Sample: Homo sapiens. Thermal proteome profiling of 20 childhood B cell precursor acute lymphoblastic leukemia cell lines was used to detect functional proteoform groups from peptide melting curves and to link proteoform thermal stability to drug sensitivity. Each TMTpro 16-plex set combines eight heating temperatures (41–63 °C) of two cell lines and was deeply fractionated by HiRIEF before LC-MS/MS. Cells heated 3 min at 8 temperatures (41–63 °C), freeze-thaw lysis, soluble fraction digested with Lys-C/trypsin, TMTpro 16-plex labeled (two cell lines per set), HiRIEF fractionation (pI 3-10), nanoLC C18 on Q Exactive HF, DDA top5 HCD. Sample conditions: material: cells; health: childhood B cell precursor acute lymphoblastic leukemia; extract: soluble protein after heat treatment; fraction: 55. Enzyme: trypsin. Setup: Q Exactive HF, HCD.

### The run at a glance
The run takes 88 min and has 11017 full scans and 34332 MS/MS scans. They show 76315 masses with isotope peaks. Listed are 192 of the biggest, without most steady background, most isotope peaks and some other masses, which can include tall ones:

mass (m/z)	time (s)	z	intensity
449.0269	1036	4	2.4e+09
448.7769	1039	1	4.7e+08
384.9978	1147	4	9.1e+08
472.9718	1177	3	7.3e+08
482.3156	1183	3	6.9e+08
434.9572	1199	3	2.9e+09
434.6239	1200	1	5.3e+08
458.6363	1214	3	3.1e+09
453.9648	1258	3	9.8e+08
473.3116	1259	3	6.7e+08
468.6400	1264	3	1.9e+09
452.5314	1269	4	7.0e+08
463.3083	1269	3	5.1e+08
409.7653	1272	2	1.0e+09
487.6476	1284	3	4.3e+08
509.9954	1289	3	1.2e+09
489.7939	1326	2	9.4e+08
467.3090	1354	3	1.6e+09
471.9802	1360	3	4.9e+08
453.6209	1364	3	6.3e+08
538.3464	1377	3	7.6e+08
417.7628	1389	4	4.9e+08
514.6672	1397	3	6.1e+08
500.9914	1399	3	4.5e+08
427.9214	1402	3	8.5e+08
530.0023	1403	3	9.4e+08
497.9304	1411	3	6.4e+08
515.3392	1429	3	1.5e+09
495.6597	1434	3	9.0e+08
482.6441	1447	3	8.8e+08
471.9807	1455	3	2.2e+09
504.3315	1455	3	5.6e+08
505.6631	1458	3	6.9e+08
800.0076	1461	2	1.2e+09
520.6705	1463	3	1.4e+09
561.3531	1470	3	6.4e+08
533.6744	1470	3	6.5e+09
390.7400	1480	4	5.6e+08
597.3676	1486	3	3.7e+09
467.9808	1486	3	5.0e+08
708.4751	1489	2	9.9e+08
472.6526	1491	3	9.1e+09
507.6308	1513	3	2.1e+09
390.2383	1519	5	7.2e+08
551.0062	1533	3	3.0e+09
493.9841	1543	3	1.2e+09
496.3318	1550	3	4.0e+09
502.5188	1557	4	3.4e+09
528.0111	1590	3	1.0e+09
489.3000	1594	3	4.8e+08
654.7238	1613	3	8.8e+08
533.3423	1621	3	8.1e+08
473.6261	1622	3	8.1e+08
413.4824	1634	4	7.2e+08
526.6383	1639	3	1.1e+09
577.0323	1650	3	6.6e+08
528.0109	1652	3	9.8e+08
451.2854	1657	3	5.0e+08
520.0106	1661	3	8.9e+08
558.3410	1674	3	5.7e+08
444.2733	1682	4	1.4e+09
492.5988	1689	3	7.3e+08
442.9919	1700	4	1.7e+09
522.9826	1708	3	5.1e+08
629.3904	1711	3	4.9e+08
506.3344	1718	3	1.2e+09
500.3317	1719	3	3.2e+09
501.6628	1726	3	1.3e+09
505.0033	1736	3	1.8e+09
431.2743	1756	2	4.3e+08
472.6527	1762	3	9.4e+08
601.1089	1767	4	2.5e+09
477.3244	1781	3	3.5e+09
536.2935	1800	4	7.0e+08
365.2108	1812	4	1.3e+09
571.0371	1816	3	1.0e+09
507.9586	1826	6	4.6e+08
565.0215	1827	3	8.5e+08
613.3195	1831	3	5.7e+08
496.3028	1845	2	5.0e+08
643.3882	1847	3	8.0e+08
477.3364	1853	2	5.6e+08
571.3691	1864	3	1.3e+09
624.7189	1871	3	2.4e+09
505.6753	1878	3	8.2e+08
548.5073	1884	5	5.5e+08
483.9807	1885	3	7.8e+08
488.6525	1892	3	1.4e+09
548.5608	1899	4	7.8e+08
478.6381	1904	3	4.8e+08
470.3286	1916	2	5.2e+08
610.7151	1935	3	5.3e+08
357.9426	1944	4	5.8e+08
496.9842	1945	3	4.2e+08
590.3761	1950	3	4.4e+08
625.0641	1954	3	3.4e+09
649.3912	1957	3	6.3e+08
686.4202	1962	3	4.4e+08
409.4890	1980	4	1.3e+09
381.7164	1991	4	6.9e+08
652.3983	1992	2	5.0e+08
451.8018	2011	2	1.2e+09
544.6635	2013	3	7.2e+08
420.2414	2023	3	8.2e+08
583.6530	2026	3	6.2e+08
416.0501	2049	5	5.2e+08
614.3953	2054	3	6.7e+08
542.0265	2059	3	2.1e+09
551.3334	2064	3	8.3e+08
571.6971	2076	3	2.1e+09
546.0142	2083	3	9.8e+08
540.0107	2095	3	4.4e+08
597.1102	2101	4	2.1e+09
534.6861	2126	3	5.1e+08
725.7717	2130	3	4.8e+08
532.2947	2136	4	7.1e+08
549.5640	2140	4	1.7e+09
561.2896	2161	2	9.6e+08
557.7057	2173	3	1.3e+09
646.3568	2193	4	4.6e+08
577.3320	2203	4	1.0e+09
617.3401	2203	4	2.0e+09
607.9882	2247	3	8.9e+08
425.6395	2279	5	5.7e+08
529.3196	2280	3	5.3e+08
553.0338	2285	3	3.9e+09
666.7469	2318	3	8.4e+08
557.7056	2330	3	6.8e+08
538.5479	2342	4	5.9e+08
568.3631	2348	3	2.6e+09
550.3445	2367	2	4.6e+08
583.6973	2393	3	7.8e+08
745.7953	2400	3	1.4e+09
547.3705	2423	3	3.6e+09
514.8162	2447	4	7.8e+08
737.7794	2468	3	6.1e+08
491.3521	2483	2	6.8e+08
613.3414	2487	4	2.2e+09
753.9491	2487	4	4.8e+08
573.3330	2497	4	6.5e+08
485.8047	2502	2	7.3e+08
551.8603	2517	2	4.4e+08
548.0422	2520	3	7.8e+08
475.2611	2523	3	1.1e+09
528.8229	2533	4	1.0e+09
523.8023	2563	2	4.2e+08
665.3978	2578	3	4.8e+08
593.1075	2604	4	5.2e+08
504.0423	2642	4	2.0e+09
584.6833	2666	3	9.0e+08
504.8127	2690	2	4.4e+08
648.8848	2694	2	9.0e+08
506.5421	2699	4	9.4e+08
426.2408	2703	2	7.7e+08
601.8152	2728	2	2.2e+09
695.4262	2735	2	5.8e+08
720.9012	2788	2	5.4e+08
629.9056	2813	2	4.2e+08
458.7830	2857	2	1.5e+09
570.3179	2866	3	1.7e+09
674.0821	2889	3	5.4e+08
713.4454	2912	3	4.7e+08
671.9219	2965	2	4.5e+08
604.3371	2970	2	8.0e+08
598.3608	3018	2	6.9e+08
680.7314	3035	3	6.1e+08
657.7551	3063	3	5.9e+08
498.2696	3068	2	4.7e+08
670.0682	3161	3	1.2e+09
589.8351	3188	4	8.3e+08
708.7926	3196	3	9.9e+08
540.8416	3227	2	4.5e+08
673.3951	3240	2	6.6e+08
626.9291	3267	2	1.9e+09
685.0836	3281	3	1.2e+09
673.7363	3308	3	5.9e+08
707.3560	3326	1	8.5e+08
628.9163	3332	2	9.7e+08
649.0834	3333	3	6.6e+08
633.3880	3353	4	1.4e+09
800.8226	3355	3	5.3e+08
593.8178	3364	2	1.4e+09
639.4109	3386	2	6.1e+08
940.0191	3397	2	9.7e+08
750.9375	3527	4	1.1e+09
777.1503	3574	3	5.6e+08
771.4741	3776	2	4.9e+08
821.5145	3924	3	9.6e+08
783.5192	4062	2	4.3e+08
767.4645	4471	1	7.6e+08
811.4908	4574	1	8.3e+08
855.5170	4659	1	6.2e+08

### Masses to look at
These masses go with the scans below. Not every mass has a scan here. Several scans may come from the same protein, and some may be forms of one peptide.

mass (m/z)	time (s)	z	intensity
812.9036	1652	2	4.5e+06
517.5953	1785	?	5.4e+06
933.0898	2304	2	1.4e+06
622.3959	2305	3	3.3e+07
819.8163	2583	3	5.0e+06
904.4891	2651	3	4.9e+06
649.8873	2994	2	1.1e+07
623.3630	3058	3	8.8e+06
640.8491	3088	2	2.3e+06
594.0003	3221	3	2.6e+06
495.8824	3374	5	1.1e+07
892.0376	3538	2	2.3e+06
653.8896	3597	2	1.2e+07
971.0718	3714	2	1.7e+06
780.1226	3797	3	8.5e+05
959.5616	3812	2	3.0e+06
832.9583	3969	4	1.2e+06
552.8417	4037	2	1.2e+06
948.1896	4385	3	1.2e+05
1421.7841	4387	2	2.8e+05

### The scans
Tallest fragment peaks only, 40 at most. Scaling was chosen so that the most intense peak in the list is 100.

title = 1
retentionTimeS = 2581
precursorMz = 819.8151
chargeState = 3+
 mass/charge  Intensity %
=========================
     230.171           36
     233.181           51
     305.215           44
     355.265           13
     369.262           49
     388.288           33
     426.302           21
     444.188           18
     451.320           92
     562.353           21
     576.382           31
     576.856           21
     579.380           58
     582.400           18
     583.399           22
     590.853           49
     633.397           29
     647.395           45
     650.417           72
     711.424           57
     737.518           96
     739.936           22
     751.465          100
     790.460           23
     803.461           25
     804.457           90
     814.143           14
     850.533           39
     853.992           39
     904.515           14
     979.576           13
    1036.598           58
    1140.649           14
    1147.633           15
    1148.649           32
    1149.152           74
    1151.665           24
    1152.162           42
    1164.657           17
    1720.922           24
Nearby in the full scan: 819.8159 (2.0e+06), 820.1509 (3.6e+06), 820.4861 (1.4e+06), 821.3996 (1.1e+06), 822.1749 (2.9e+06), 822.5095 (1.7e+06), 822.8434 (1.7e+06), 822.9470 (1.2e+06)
Assignment: (tmtpro)-K(tmtpro)PW(diox)QLQGEVTAQK(tmtpro)
Probability: 85%
Lower-ranked matches: none close
Fragment annotation: 751.465 -> y4; 737.518 -> b1; 451.320 -> y1; 804.457 -> b8(2+); 650.417 -> y3; 1036.598 -> y7; 579.380 -> y2; 711.424 -> b6(2+); 590.853 -> b4(2+); 369.262 -> b1(2+); 647.395 -> b5(2+); 305.215 -> intact tag; 850.533 -> y5; 853.992 -> b9(2+); 1720.922 -> y12; 739.936 -> b7(2+); 562.353 -> y2-NH3; 444.188 -> int PW(diox)Q; 1164.657 -> y8; 1147.633 -> y8-NH3; 904.515 -> b10(2+); 814.143 -> prec-NH3(3+); 979.576 -> y6

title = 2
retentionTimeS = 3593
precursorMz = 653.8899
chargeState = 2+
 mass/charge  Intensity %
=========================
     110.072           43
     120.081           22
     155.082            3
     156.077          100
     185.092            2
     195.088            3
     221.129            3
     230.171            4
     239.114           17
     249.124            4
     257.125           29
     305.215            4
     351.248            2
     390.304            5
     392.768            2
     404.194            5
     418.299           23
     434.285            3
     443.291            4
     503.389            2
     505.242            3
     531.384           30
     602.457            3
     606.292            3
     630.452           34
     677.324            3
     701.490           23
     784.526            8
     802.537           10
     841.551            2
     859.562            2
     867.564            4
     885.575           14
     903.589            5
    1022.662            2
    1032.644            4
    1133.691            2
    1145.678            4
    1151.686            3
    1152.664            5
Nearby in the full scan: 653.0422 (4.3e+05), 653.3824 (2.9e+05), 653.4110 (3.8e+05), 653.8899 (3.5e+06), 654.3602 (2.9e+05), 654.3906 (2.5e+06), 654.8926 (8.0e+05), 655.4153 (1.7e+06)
Assignment: (tmtpro)-LLVATTFTH
Probability: 99%
Lower-ranked matches: none close
Fragment annotation: 156.077 -> y1; 110.072 -> H immonium; 630.452 -> b3; 531.384 -> b2; 257.125 -> y2; 701.490 -> b4; 418.299 -> b1; 120.081 -> F immonium; 239.114 -> y2-H2O; 885.575 -> b6-H2O; 802.537 -> b5; 784.526 -> b5-H2O; 390.304 -> a1; 404.194 -> y3; 903.589 -> b6; 1032.644 -> b7-H2O; 249.124 -> int TF; 305.215 -> intact tag; 221.129 -> int TF-CO; 602.457 -> a3; 505.242 -> y4; 677.324 -> y6; 606.292 -> y5; 1133.691 -> b8-H2O; 503.389 -> a2

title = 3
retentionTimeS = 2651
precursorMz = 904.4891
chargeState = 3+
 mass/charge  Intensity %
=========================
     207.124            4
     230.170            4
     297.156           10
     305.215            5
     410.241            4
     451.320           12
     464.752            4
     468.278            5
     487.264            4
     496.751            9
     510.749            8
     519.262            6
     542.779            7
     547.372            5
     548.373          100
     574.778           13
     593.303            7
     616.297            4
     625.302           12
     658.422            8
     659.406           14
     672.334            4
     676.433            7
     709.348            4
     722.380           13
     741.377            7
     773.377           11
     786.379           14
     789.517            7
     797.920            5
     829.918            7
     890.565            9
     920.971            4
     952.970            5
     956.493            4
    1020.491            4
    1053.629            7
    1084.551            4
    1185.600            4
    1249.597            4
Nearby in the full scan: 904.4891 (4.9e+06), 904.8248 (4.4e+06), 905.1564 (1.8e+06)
Assignment: (tmtpro)-YGM(ox)NPHQTPAQLYTLQPK(tmtpro)
Probability: 99%
Lower-ranked matches: none close
Fragment annotation: 548.373 -> y2; 786.379 -> b4; 659.406 -> y3-NH3; 574.778 -> b7(2+); 722.380 -> b4-CH4SO; 625.302 -> b8(2+); 451.320 -> y1; 773.377 -> b11(2+); 297.156 -> int PAQ; 890.565 -> y5; 658.422 -> y3-H2O; 510.749 -> b6(2+); 676.433 -> y3; 789.517 -> y4; 829.918 -> b12(2+); 1053.629 -> y6; 952.970 -> b14-H2O(2+); 468.278 -> b1; 305.215 -> intact tag; 956.493 -> b6-CH4SO; 410.241 -> int PAQL; 1185.600 -> b8-CH4SO; 709.348 -> b10(2+); 616.297 -> b8-H2O(2+); 1249.597 -> b8; 1020.491 -> b6; 672.334 -> b3; 1084.551 -> b7-CH4SO

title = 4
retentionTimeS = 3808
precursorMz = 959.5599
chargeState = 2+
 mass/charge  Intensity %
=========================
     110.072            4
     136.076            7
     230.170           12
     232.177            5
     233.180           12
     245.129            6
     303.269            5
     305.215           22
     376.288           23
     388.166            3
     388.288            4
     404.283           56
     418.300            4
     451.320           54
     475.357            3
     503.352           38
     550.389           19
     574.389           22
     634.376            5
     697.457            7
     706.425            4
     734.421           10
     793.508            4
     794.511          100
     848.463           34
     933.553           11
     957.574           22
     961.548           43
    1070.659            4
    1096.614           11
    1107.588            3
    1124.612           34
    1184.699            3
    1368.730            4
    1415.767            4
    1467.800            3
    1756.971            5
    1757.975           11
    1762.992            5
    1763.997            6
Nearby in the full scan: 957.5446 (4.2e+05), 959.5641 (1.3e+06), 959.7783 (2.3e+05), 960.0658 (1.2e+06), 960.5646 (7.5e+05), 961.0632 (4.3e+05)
Assignment: (tmtpro)-VVAC(cam)NLYPFVK(tmtpro)
Probability: 99%
Lower-ranked matches: none close
Fragment annotation: 794.511 -> y4; 404.283 -> b1; 451.320 -> y1; 961.548 -> b6; 503.352 -> b2; 848.463 -> b5; 1124.612 -> b7; 376.288 -> a1; 305.215 -> intact tag; 574.389 -> b3; 957.574 -> y5; 550.389 -> y2; 1096.614 -> a7; 933.553 -> a6; 734.421 -> b4; 136.076 -> Y immonium; 697.457 -> y3; 245.129 -> int PF; 706.425 -> a4; 1415.767 -> y9; 1368.730 -> b9; 1070.659 -> y6; 388.166 -> int C(cam)NL; 475.357 -> a2; 1184.699 -> y7; 1467.800 -> b10; 1107.588 -> b7-NH3

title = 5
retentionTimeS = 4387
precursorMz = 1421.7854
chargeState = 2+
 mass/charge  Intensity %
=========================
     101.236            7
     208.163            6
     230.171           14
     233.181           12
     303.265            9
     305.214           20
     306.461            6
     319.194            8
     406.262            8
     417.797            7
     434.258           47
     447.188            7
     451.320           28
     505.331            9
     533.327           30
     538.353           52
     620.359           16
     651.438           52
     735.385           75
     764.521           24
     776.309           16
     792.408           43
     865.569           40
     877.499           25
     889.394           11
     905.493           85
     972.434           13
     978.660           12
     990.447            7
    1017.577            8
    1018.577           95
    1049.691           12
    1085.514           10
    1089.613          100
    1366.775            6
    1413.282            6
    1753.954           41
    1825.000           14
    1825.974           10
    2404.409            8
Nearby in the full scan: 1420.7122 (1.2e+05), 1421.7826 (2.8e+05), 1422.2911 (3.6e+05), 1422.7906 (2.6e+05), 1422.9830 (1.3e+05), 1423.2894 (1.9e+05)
Assignment: (tmtpro)-EVSDGIIAPGYEEEALTILSK(tmtpro)
Probability: 99%
Lower-ranked matches: none close
Fragment annotation: 1089.613 -> b8; 1018.577 -> b7; 905.493 -> b6; 735.385 -> b4; 651.438 -> y3; 538.353 -> y2; 434.258 -> b1; 792.408 -> b5; 1753.954 -> y13; 865.569 -> y5; 533.327 -> b2; 451.320 -> y1; 877.499 -> a6; 764.521 -> y4; 305.214 -> intact tag; 620.359 -> b3; 1825.000 -> y14; 1049.691 -> y7; 978.660 -> y6; 505.331 -> a2; 406.262 -> a1; 1017.577 -> y16-NH3(2+); 447.188 -> int PGYE; 1413.282 -> prec-NH3(2+)

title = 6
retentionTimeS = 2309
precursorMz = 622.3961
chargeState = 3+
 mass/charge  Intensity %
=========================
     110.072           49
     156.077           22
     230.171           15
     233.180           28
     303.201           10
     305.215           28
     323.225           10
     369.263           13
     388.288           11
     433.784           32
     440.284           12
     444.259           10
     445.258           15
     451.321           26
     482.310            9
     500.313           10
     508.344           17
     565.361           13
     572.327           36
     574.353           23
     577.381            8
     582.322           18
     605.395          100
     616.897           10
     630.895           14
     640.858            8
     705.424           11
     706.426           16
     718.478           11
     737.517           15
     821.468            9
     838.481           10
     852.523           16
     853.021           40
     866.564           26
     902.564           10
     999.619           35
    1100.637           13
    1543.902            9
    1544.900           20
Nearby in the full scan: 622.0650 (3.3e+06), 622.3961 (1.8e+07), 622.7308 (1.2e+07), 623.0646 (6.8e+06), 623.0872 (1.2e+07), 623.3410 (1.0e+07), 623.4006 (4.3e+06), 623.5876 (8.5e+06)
Assignment: (tmtpro)-K(tmtpro)EPPSLPGK(tmtpro)
Probability: 99%
Lower-ranked matches: none close
Fragment annotation: 605.395 -> y3; 999.619 -> y7; 433.784 -> b2(2+); 305.215 -> intact tag; 451.321 -> y1; 866.564 -> b2; 574.353 -> b5(2+); 508.344 -> y2; 737.517 -> b1; 630.895 -> b6(2+); 369.263 -> b1(2+); 718.478 -> y4; 303.201 -> y3(2+); 902.564 -> y6; 500.313 -> y7(2+); 482.310 -> b3(2+)

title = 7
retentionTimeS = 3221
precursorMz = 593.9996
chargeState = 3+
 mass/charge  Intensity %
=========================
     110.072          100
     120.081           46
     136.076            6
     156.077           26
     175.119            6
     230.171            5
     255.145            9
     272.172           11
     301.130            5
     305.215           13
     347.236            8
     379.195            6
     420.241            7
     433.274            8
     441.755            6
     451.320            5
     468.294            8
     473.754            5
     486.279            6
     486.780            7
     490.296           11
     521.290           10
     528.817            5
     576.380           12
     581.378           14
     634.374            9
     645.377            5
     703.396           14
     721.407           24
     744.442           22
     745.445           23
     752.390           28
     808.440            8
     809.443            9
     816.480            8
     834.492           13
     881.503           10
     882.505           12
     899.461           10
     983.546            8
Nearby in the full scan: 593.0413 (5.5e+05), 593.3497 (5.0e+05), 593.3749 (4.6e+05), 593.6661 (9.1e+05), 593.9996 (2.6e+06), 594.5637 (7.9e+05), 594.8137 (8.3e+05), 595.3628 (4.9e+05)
Assignment: (tmtpro)-DTLSIHYLM(ox)LPR as its M+1 isotope
Probability: 99%
Lower-ranked matches: none close
Fragment annotation: 110.072 -> H immonium; 721.407 -> b4; 745.445 -> y6-CH4SO isotope; 744.442 -> y6-CH4SO; 703.396 -> b4-H2O; 581.378 -> y5-CH4SO; 834.492 -> b5; 305.215 -> intact tag; 882.505 -> y7-CH4SO isotope; 272.172 -> y2; 881.503 -> y7-CH4SO; 521.290 -> b2; 255.145 -> y2-NH3; 634.374 -> b3; 809.443 -> y6 isotope; 808.440 -> y6; 468.294 -> y4-CH4SO; 816.480 -> b5-H2O; 486.780 -> b6(2+) isotope; 420.241 -> b1; 175.119 -> y1; 136.076 -> Y immonium; 486.279 -> b6(2+); 645.377 -> y5; 301.130 -> int HY

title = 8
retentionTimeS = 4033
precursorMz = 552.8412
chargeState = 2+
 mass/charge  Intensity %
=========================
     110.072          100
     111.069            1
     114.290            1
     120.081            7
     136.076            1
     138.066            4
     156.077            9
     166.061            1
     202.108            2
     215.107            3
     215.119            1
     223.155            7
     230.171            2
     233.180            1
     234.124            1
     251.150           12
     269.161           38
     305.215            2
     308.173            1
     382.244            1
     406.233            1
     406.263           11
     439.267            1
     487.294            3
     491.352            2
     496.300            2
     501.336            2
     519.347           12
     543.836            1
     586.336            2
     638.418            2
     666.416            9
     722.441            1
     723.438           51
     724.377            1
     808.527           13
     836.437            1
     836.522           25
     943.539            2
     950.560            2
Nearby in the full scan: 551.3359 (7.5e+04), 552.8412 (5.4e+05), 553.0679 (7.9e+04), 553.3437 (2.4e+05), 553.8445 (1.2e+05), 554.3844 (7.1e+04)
Assignment: (tmtpro)-TLFGLHL
Probability: 99%
Lower-ranked matches: none close
Fragment annotation: 110.072 -> H immonium; 723.438 -> b4; 269.161 -> y2; 836.522 -> b5; 808.527 -> a5; 519.347 -> b2; 251.150 -> y2-H2O; 406.263 -> b1; 666.416 -> b3; 120.081 -> F immonium; 487.294 -> b6(2+); 491.352 -> a2; 638.418 -> a3; 501.336 -> b2-H2O; 305.215 -> intact tag; 586.336 -> y5; 439.267 -> y4; 382.244 -> y3; 308.173 -> int GLH; 543.836 -> prec-H2O(2+)

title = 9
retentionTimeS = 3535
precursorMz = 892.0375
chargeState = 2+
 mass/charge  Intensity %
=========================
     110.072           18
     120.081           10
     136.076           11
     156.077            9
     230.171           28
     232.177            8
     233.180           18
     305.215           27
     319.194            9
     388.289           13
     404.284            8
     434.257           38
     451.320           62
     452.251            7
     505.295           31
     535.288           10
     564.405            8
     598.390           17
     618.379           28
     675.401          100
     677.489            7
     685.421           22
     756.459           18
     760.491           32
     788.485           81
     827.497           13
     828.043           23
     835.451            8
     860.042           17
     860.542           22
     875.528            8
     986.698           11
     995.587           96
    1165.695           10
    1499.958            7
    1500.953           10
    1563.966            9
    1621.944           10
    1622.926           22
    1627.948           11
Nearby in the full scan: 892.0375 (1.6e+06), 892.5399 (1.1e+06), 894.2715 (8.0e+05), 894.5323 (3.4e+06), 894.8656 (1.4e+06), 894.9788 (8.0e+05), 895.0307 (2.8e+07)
Assignment: (tmtpro)-EALGIPAAASFK(tmtpro)
Probability: 99%
Lower-ranked matches: none close
Fragment annotation: 675.401 -> b4; 995.587 -> y7; 788.485 -> b5; 451.320 -> y1; 434.257 -> b1; 760.491 -> a5; 505.295 -> b2; 618.379 -> b3; 305.215 -> intact tag; 685.421 -> y3; 756.459 -> y4; 598.390 -> y2; 827.497 -> y5; 1165.695 -> y9; 120.081 -> F immonium

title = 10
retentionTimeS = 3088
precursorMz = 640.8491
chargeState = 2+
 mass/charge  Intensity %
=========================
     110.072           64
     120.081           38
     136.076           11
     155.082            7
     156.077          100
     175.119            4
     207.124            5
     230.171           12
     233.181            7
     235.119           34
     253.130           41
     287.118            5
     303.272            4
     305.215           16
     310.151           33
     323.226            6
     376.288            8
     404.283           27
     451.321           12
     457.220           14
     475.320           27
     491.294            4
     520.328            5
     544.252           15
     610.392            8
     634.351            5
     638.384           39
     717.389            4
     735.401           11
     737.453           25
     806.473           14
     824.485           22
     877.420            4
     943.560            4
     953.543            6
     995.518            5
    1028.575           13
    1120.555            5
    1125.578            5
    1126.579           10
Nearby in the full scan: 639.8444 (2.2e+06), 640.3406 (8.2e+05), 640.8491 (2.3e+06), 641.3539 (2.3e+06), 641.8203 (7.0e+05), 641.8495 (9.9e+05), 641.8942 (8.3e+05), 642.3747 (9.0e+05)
Assignment: (tmtpro)-VAYVSFGPH
Probability: 90%
Lower-ranked matches: none close
Fragment annotation: 156.077 -> y1; 110.072 -> H immonium; 253.130 -> y2; 638.384 -> b3; 120.081 -> F immonium; 235.119 -> y2-H2O; 310.151 -> y3; 404.283 -> b1; 475.320 -> b2; 737.453 -> b4; 824.485 -> b5; 305.215 -> intact tag; 544.252 -> y5; 806.473 -> b5-H2O; 457.220 -> y4; 1028.575 -> b7; 136.076 -> Y immonium; 376.288 -> a1; 610.392 -> a3; 155.082 -> int GP; 953.543 -> b6-H2O; 877.420 -> y8

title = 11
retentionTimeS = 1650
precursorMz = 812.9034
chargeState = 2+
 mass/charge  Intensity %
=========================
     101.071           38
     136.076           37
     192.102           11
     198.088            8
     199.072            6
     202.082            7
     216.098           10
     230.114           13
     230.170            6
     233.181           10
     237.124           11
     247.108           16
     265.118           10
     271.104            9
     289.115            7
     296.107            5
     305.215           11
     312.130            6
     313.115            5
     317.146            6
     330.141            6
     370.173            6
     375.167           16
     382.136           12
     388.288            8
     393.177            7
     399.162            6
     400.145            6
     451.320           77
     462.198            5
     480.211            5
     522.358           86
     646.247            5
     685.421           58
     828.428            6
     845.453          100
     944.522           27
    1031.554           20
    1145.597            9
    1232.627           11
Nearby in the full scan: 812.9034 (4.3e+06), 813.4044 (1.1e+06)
Assignment: YTQSNSVC(cam)YAK(tmtpro)
Probability: 99%
Lower-ranked matches: none close
Fragment annotation: 845.453 -> y4; 522.358 -> y2; 451.320 -> y1; 685.421 -> y3; 101.071 -> Q immonium; 136.076 -> Y immonium; 944.522 -> y5; 1031.554 -> y6; 375.167 -> b3-H2O; 247.108 -> b2-H2O; 230.114 -> int TQ; 1232.627 -> y8; 305.215 -> intact tag; 237.124 -> a2; 216.098 -> int QS; 265.118 -> b2; 1145.597 -> y7; 271.104 -> int SNS-H2O; 198.088 -> int QS-H2O; 393.177 -> b3; 289.115 -> int SNS; 202.082 -> int SN; 828.428 -> y4-NH3; 312.130 -> int QSN-H2O; 317.146 -> int TQS; 330.141 -> int QSN; 462.198 -> b4-H2O; 480.211 -> b4

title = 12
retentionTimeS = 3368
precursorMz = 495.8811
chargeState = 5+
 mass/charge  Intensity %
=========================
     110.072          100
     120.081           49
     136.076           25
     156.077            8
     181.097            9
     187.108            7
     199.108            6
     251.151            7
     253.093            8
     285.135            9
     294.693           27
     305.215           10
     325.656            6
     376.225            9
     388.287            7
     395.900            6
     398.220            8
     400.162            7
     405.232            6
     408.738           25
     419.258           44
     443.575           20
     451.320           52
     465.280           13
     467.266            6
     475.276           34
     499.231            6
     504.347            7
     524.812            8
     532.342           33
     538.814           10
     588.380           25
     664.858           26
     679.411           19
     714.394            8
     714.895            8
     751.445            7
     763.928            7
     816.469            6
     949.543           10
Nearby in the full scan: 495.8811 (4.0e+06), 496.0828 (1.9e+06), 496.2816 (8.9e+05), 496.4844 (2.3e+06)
Assignment: (tmtpro)-NIFHLFHDVVPTYHK(tmtpro)
Probability: 99%
Lower-ranked matches: none close
Fragment annotation: 110.072 -> H immonium; 451.320 -> y1; 120.081 -> F immonium; 419.258 -> b1; 475.276 -> y5(2+); 532.342 -> b2; 294.693 -> y2(2+); 664.858 -> b8(2+); 136.076 -> Y immonium; 588.380 -> y2; 408.738 -> b4(2+); 443.575 -> b8(3+); 679.411 -> b3; 465.280 -> b5(2+); 538.814 -> b6(2+); 305.215 -> intact tag; 949.543 -> y5; 376.225 -> y3(2+); 285.135 -> int FH; 181.097 -> int PT-H2O; 714.895 -> b9(2+) isotope; 524.812 -> y6(2+); 714.394 -> b9(2+); 398.220 -> int IFH; 253.093 -> int HD; 751.445 -> y3; 504.347 -> a2; 763.928 -> b10(2+); 400.162 -> int FHD; 251.151 -> y3(3+); 816.469 -> b4; 405.232 -> b7(3+); 199.108 -> int PT; 499.231 -> int FHDV

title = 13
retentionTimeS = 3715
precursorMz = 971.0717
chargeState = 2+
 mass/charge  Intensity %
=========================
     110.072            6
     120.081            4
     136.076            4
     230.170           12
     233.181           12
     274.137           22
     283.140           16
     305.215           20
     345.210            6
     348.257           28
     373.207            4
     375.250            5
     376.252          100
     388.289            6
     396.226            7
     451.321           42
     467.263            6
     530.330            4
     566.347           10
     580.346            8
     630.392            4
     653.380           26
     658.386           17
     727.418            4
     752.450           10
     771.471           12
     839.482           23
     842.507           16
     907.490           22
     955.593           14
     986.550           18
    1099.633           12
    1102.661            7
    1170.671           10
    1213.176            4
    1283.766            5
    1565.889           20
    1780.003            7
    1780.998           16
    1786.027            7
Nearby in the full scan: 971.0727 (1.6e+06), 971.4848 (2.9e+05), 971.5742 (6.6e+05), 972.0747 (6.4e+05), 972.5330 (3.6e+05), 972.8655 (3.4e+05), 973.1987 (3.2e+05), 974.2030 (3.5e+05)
Assignment: (tmtpro)-APGQLALFSVSDK(tmtpro)
Probability: 99%
Lower-ranked matches: none close
Fragment annotation: 376.252 -> b1; 451.321 -> y1; 348.257 -> a1; 653.380 -> y3; 839.482 -> y5; 1565.889 -> y12; 305.215 -> intact tag; 986.550 -> y6; 658.386 -> b4; 842.507 -> b6; 283.140 -> int PGQ; 955.593 -> b7; 771.471 -> b5; 1099.633 -> y7; 752.450 -> y4; 1170.671 -> y8; 566.347 -> y2; 580.346 -> int PGQLAL; 1102.661 -> b8; 396.226 -> int PGQL; 467.263 -> int PGQLA; 1283.766 -> y9; 120.081 -> F immonium; 530.330 -> b3; 630.392 -> a4

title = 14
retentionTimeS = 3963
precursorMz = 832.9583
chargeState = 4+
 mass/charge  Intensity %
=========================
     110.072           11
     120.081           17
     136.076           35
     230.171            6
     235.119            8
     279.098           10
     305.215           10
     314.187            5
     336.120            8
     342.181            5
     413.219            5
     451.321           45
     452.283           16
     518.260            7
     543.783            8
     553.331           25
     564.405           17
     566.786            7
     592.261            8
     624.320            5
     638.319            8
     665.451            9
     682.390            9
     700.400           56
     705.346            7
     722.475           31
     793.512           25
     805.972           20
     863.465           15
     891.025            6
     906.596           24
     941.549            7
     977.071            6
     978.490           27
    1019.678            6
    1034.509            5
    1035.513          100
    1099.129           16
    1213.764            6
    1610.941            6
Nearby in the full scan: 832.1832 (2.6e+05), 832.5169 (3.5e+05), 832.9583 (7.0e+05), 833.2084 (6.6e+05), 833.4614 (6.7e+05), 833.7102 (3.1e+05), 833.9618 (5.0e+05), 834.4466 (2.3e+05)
Assignment: (tmtpro)-FTFYDGPPFATGLPHYGHILAGTIK(tmtpro)
Probability: 99%
Lower-ranked matches: none close
Fragment annotation: 1035.513 -> b6; 700.400 -> b3; 451.321 -> y1; 136.076 -> Y immonium; 722.475 -> y4; 978.490 -> b5; 793.512 -> y5; 553.331 -> b2; 906.596 -> y6; 805.972 -> y12(2+); 564.405 -> y2; 120.081 -> F immonium; 452.283 -> b1; 1099.129 -> y18(2+); 863.465 -> b4; 110.072 -> H immonium; 279.098 -> int YD; 305.215 -> intact tag; 682.390 -> b3-H2O; 665.451 -> y3; 235.119 -> int PH; 336.120 -> int YDG; 592.261 -> int PHYGH; 941.549 -> y15(2+); 705.346 -> int PHYGHI; 1213.764 -> y9; 977.071 -> y16(2+); 1610.941 -> y12; 891.025 -> y14(2+); 1019.678 -> y7; 413.219 -> int PPFA; 342.181 -> int PPF

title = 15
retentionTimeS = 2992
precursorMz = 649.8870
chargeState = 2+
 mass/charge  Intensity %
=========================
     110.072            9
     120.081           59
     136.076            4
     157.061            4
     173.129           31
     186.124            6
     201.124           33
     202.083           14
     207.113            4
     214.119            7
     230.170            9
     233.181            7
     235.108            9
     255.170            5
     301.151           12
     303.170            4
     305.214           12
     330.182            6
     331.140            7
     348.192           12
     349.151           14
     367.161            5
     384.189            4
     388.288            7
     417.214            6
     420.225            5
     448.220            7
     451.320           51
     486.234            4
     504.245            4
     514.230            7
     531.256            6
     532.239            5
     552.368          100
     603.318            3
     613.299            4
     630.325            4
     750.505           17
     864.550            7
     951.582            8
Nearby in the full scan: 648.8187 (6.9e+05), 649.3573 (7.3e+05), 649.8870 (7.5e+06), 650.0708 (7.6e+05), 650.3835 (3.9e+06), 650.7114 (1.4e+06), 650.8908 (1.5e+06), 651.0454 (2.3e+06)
Assignment: SLFSNVVTK(tmtpro)
Probability: 99%
Lower-ranked matches: none close
Fragment annotation: 552.368 -> y2; 120.081 -> F immonium; 451.320 -> y1; 201.124 -> b2; 173.129 -> a2; 750.505 -> y4; 202.083 -> int SN; 349.151 -> int FSN; 305.214 -> intact tag; 348.192 -> b3; 301.151 -> int SNV; 235.108 -> int FS; 951.582 -> y6; 448.220 -> int FSNV; 864.550 -> y5; 214.119 -> int NV; 331.140 -> int FSN-H2O; 330.182 -> b3-H2O; 417.214 -> b4-H2O; 186.124 -> int NV-CO; 531.256 -> b5-H2O; 532.239 -> b5-NH3; 630.325 -> b6-H2O; 207.113 -> int FS-CO

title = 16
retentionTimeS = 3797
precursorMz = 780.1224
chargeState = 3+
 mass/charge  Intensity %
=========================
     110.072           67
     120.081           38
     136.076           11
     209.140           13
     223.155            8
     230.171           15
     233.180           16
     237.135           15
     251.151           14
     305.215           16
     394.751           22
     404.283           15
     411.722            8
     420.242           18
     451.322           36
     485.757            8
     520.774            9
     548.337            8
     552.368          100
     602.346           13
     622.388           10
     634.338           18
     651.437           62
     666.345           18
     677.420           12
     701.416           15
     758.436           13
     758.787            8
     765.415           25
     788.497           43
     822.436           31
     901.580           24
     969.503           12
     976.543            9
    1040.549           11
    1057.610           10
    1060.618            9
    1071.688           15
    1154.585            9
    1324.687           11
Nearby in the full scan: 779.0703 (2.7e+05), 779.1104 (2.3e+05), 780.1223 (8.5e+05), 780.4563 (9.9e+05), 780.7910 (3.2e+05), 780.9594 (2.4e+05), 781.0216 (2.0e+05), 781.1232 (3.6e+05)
Assignment: (tmtpro)-DM(ox)VVGFANLGILHVTK(tmtpro)
Probability: 99%
Lower-ranked matches: none close
Fragment annotation: 552.368 -> y2; 110.072 -> H immonium; 651.437 -> y3; 788.497 -> y4; 120.081 -> F immonium; 451.322 -> y1; 822.436 -> b5; 765.415 -> b4; 901.580 -> y5; 394.751 -> y4(2+); 420.242 -> b1; 666.345 -> b3; 305.215 -> intact tag; 237.135 -> int HV; 701.416 -> b4-CH4SO; 1071.688 -> y7; 251.151 -> int LH; 602.346 -> b3-CH4SO; 758.436 -> b5-CH4SO; 209.140 -> int HV-CO; 969.503 -> b6; 1324.687 -> b10; 1040.549 -> b7; 1154.585 -> b8; 976.543 -> b7-CH4SO; 758.787 -> prec-CH4SO(3+); 223.155 -> int LH-CO

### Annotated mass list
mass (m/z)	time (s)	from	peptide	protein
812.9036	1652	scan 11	YTQSNSVC(cam)YAK(tmtpro)	ATIC
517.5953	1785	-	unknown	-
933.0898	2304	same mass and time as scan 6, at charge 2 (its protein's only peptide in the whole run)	(tmtpro)-K(tmtpro)EPPSLPGK(tmtpro)	MRTFA (rests on one peptide)
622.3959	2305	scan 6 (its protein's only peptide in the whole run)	(tmtpro)-K(tmtpro)EPPSLPGK(tmtpro)	MRTFA (rests on one peptide)
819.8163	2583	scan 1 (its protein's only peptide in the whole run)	(tmtpro)-K(tmtpro)PW(diox)QLQGEVTAQK(tmtpro)	MPHOSPH10 (rests on one peptide)
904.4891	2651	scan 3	(tmtpro)-YGM(ox)NPHQTPAQLYTLQPK(tmtpro)	ATIC
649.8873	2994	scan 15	SLFSNVVTK(tmtpro)	ATIC
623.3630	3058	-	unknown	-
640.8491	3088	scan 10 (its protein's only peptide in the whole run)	(tmtpro)-VAYVSFGPH	RPL14 (rests on one peptide)
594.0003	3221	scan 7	(tmtpro)-DTLSIHYLM(ox)LPR as its M+1 isotope	IARS1
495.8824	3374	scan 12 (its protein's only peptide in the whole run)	(tmtpro)-NIFHLFHDVVPTYHK(tmtpro)	ZW10 (rests on one peptide)
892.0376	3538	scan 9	(tmtpro)-EALGIPAAASFK(tmtpro)	ATIC
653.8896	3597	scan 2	(tmtpro)-LLVATTFTH	IARS1
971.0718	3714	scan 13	(tmtpro)-APGQLALFSVSDK(tmtpro)	ATIC
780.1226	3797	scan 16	(tmtpro)-DM(ox)VVGFANLGILHVTK(tmtpro)	NFKB1
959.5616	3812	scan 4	(tmtpro)-VVAC(cam)NLYPFVK(tmtpro)	ATIC
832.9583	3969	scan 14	(tmtpro)-FTFYDGPPFATGLPHYGHILAGTIK(tmtpro)	IARS1
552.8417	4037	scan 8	(tmtpro)-TLFGLHL	ATIC
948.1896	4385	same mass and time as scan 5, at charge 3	(tmtpro)-EVSDGIIAPGYEEEALTILSK(tmtpro)	ATIC
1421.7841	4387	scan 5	(tmtpro)-EVSDGIIAPGYEEEALTILSK(tmtpro)	ATIC

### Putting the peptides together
- Scans 2, 7 and 14: 3 peptides of Isoleucine--tRNA ligase, cytoplasmic (IARS1, P41252). These scans cover residues 41-65, 387-395 and 797-808 of its 1262 residues.
- Scans 3, 4, 5, 8, 9, 11, 13 and 15: 8 peptides of Bifunctional purine biosynthesis protein ATIC (ATIC, P31939). These scans cover residues 2-14, 98-108, 208-225, 255-266, 336-356, 380-386, 398-406 and 427-437 of its 592 residues.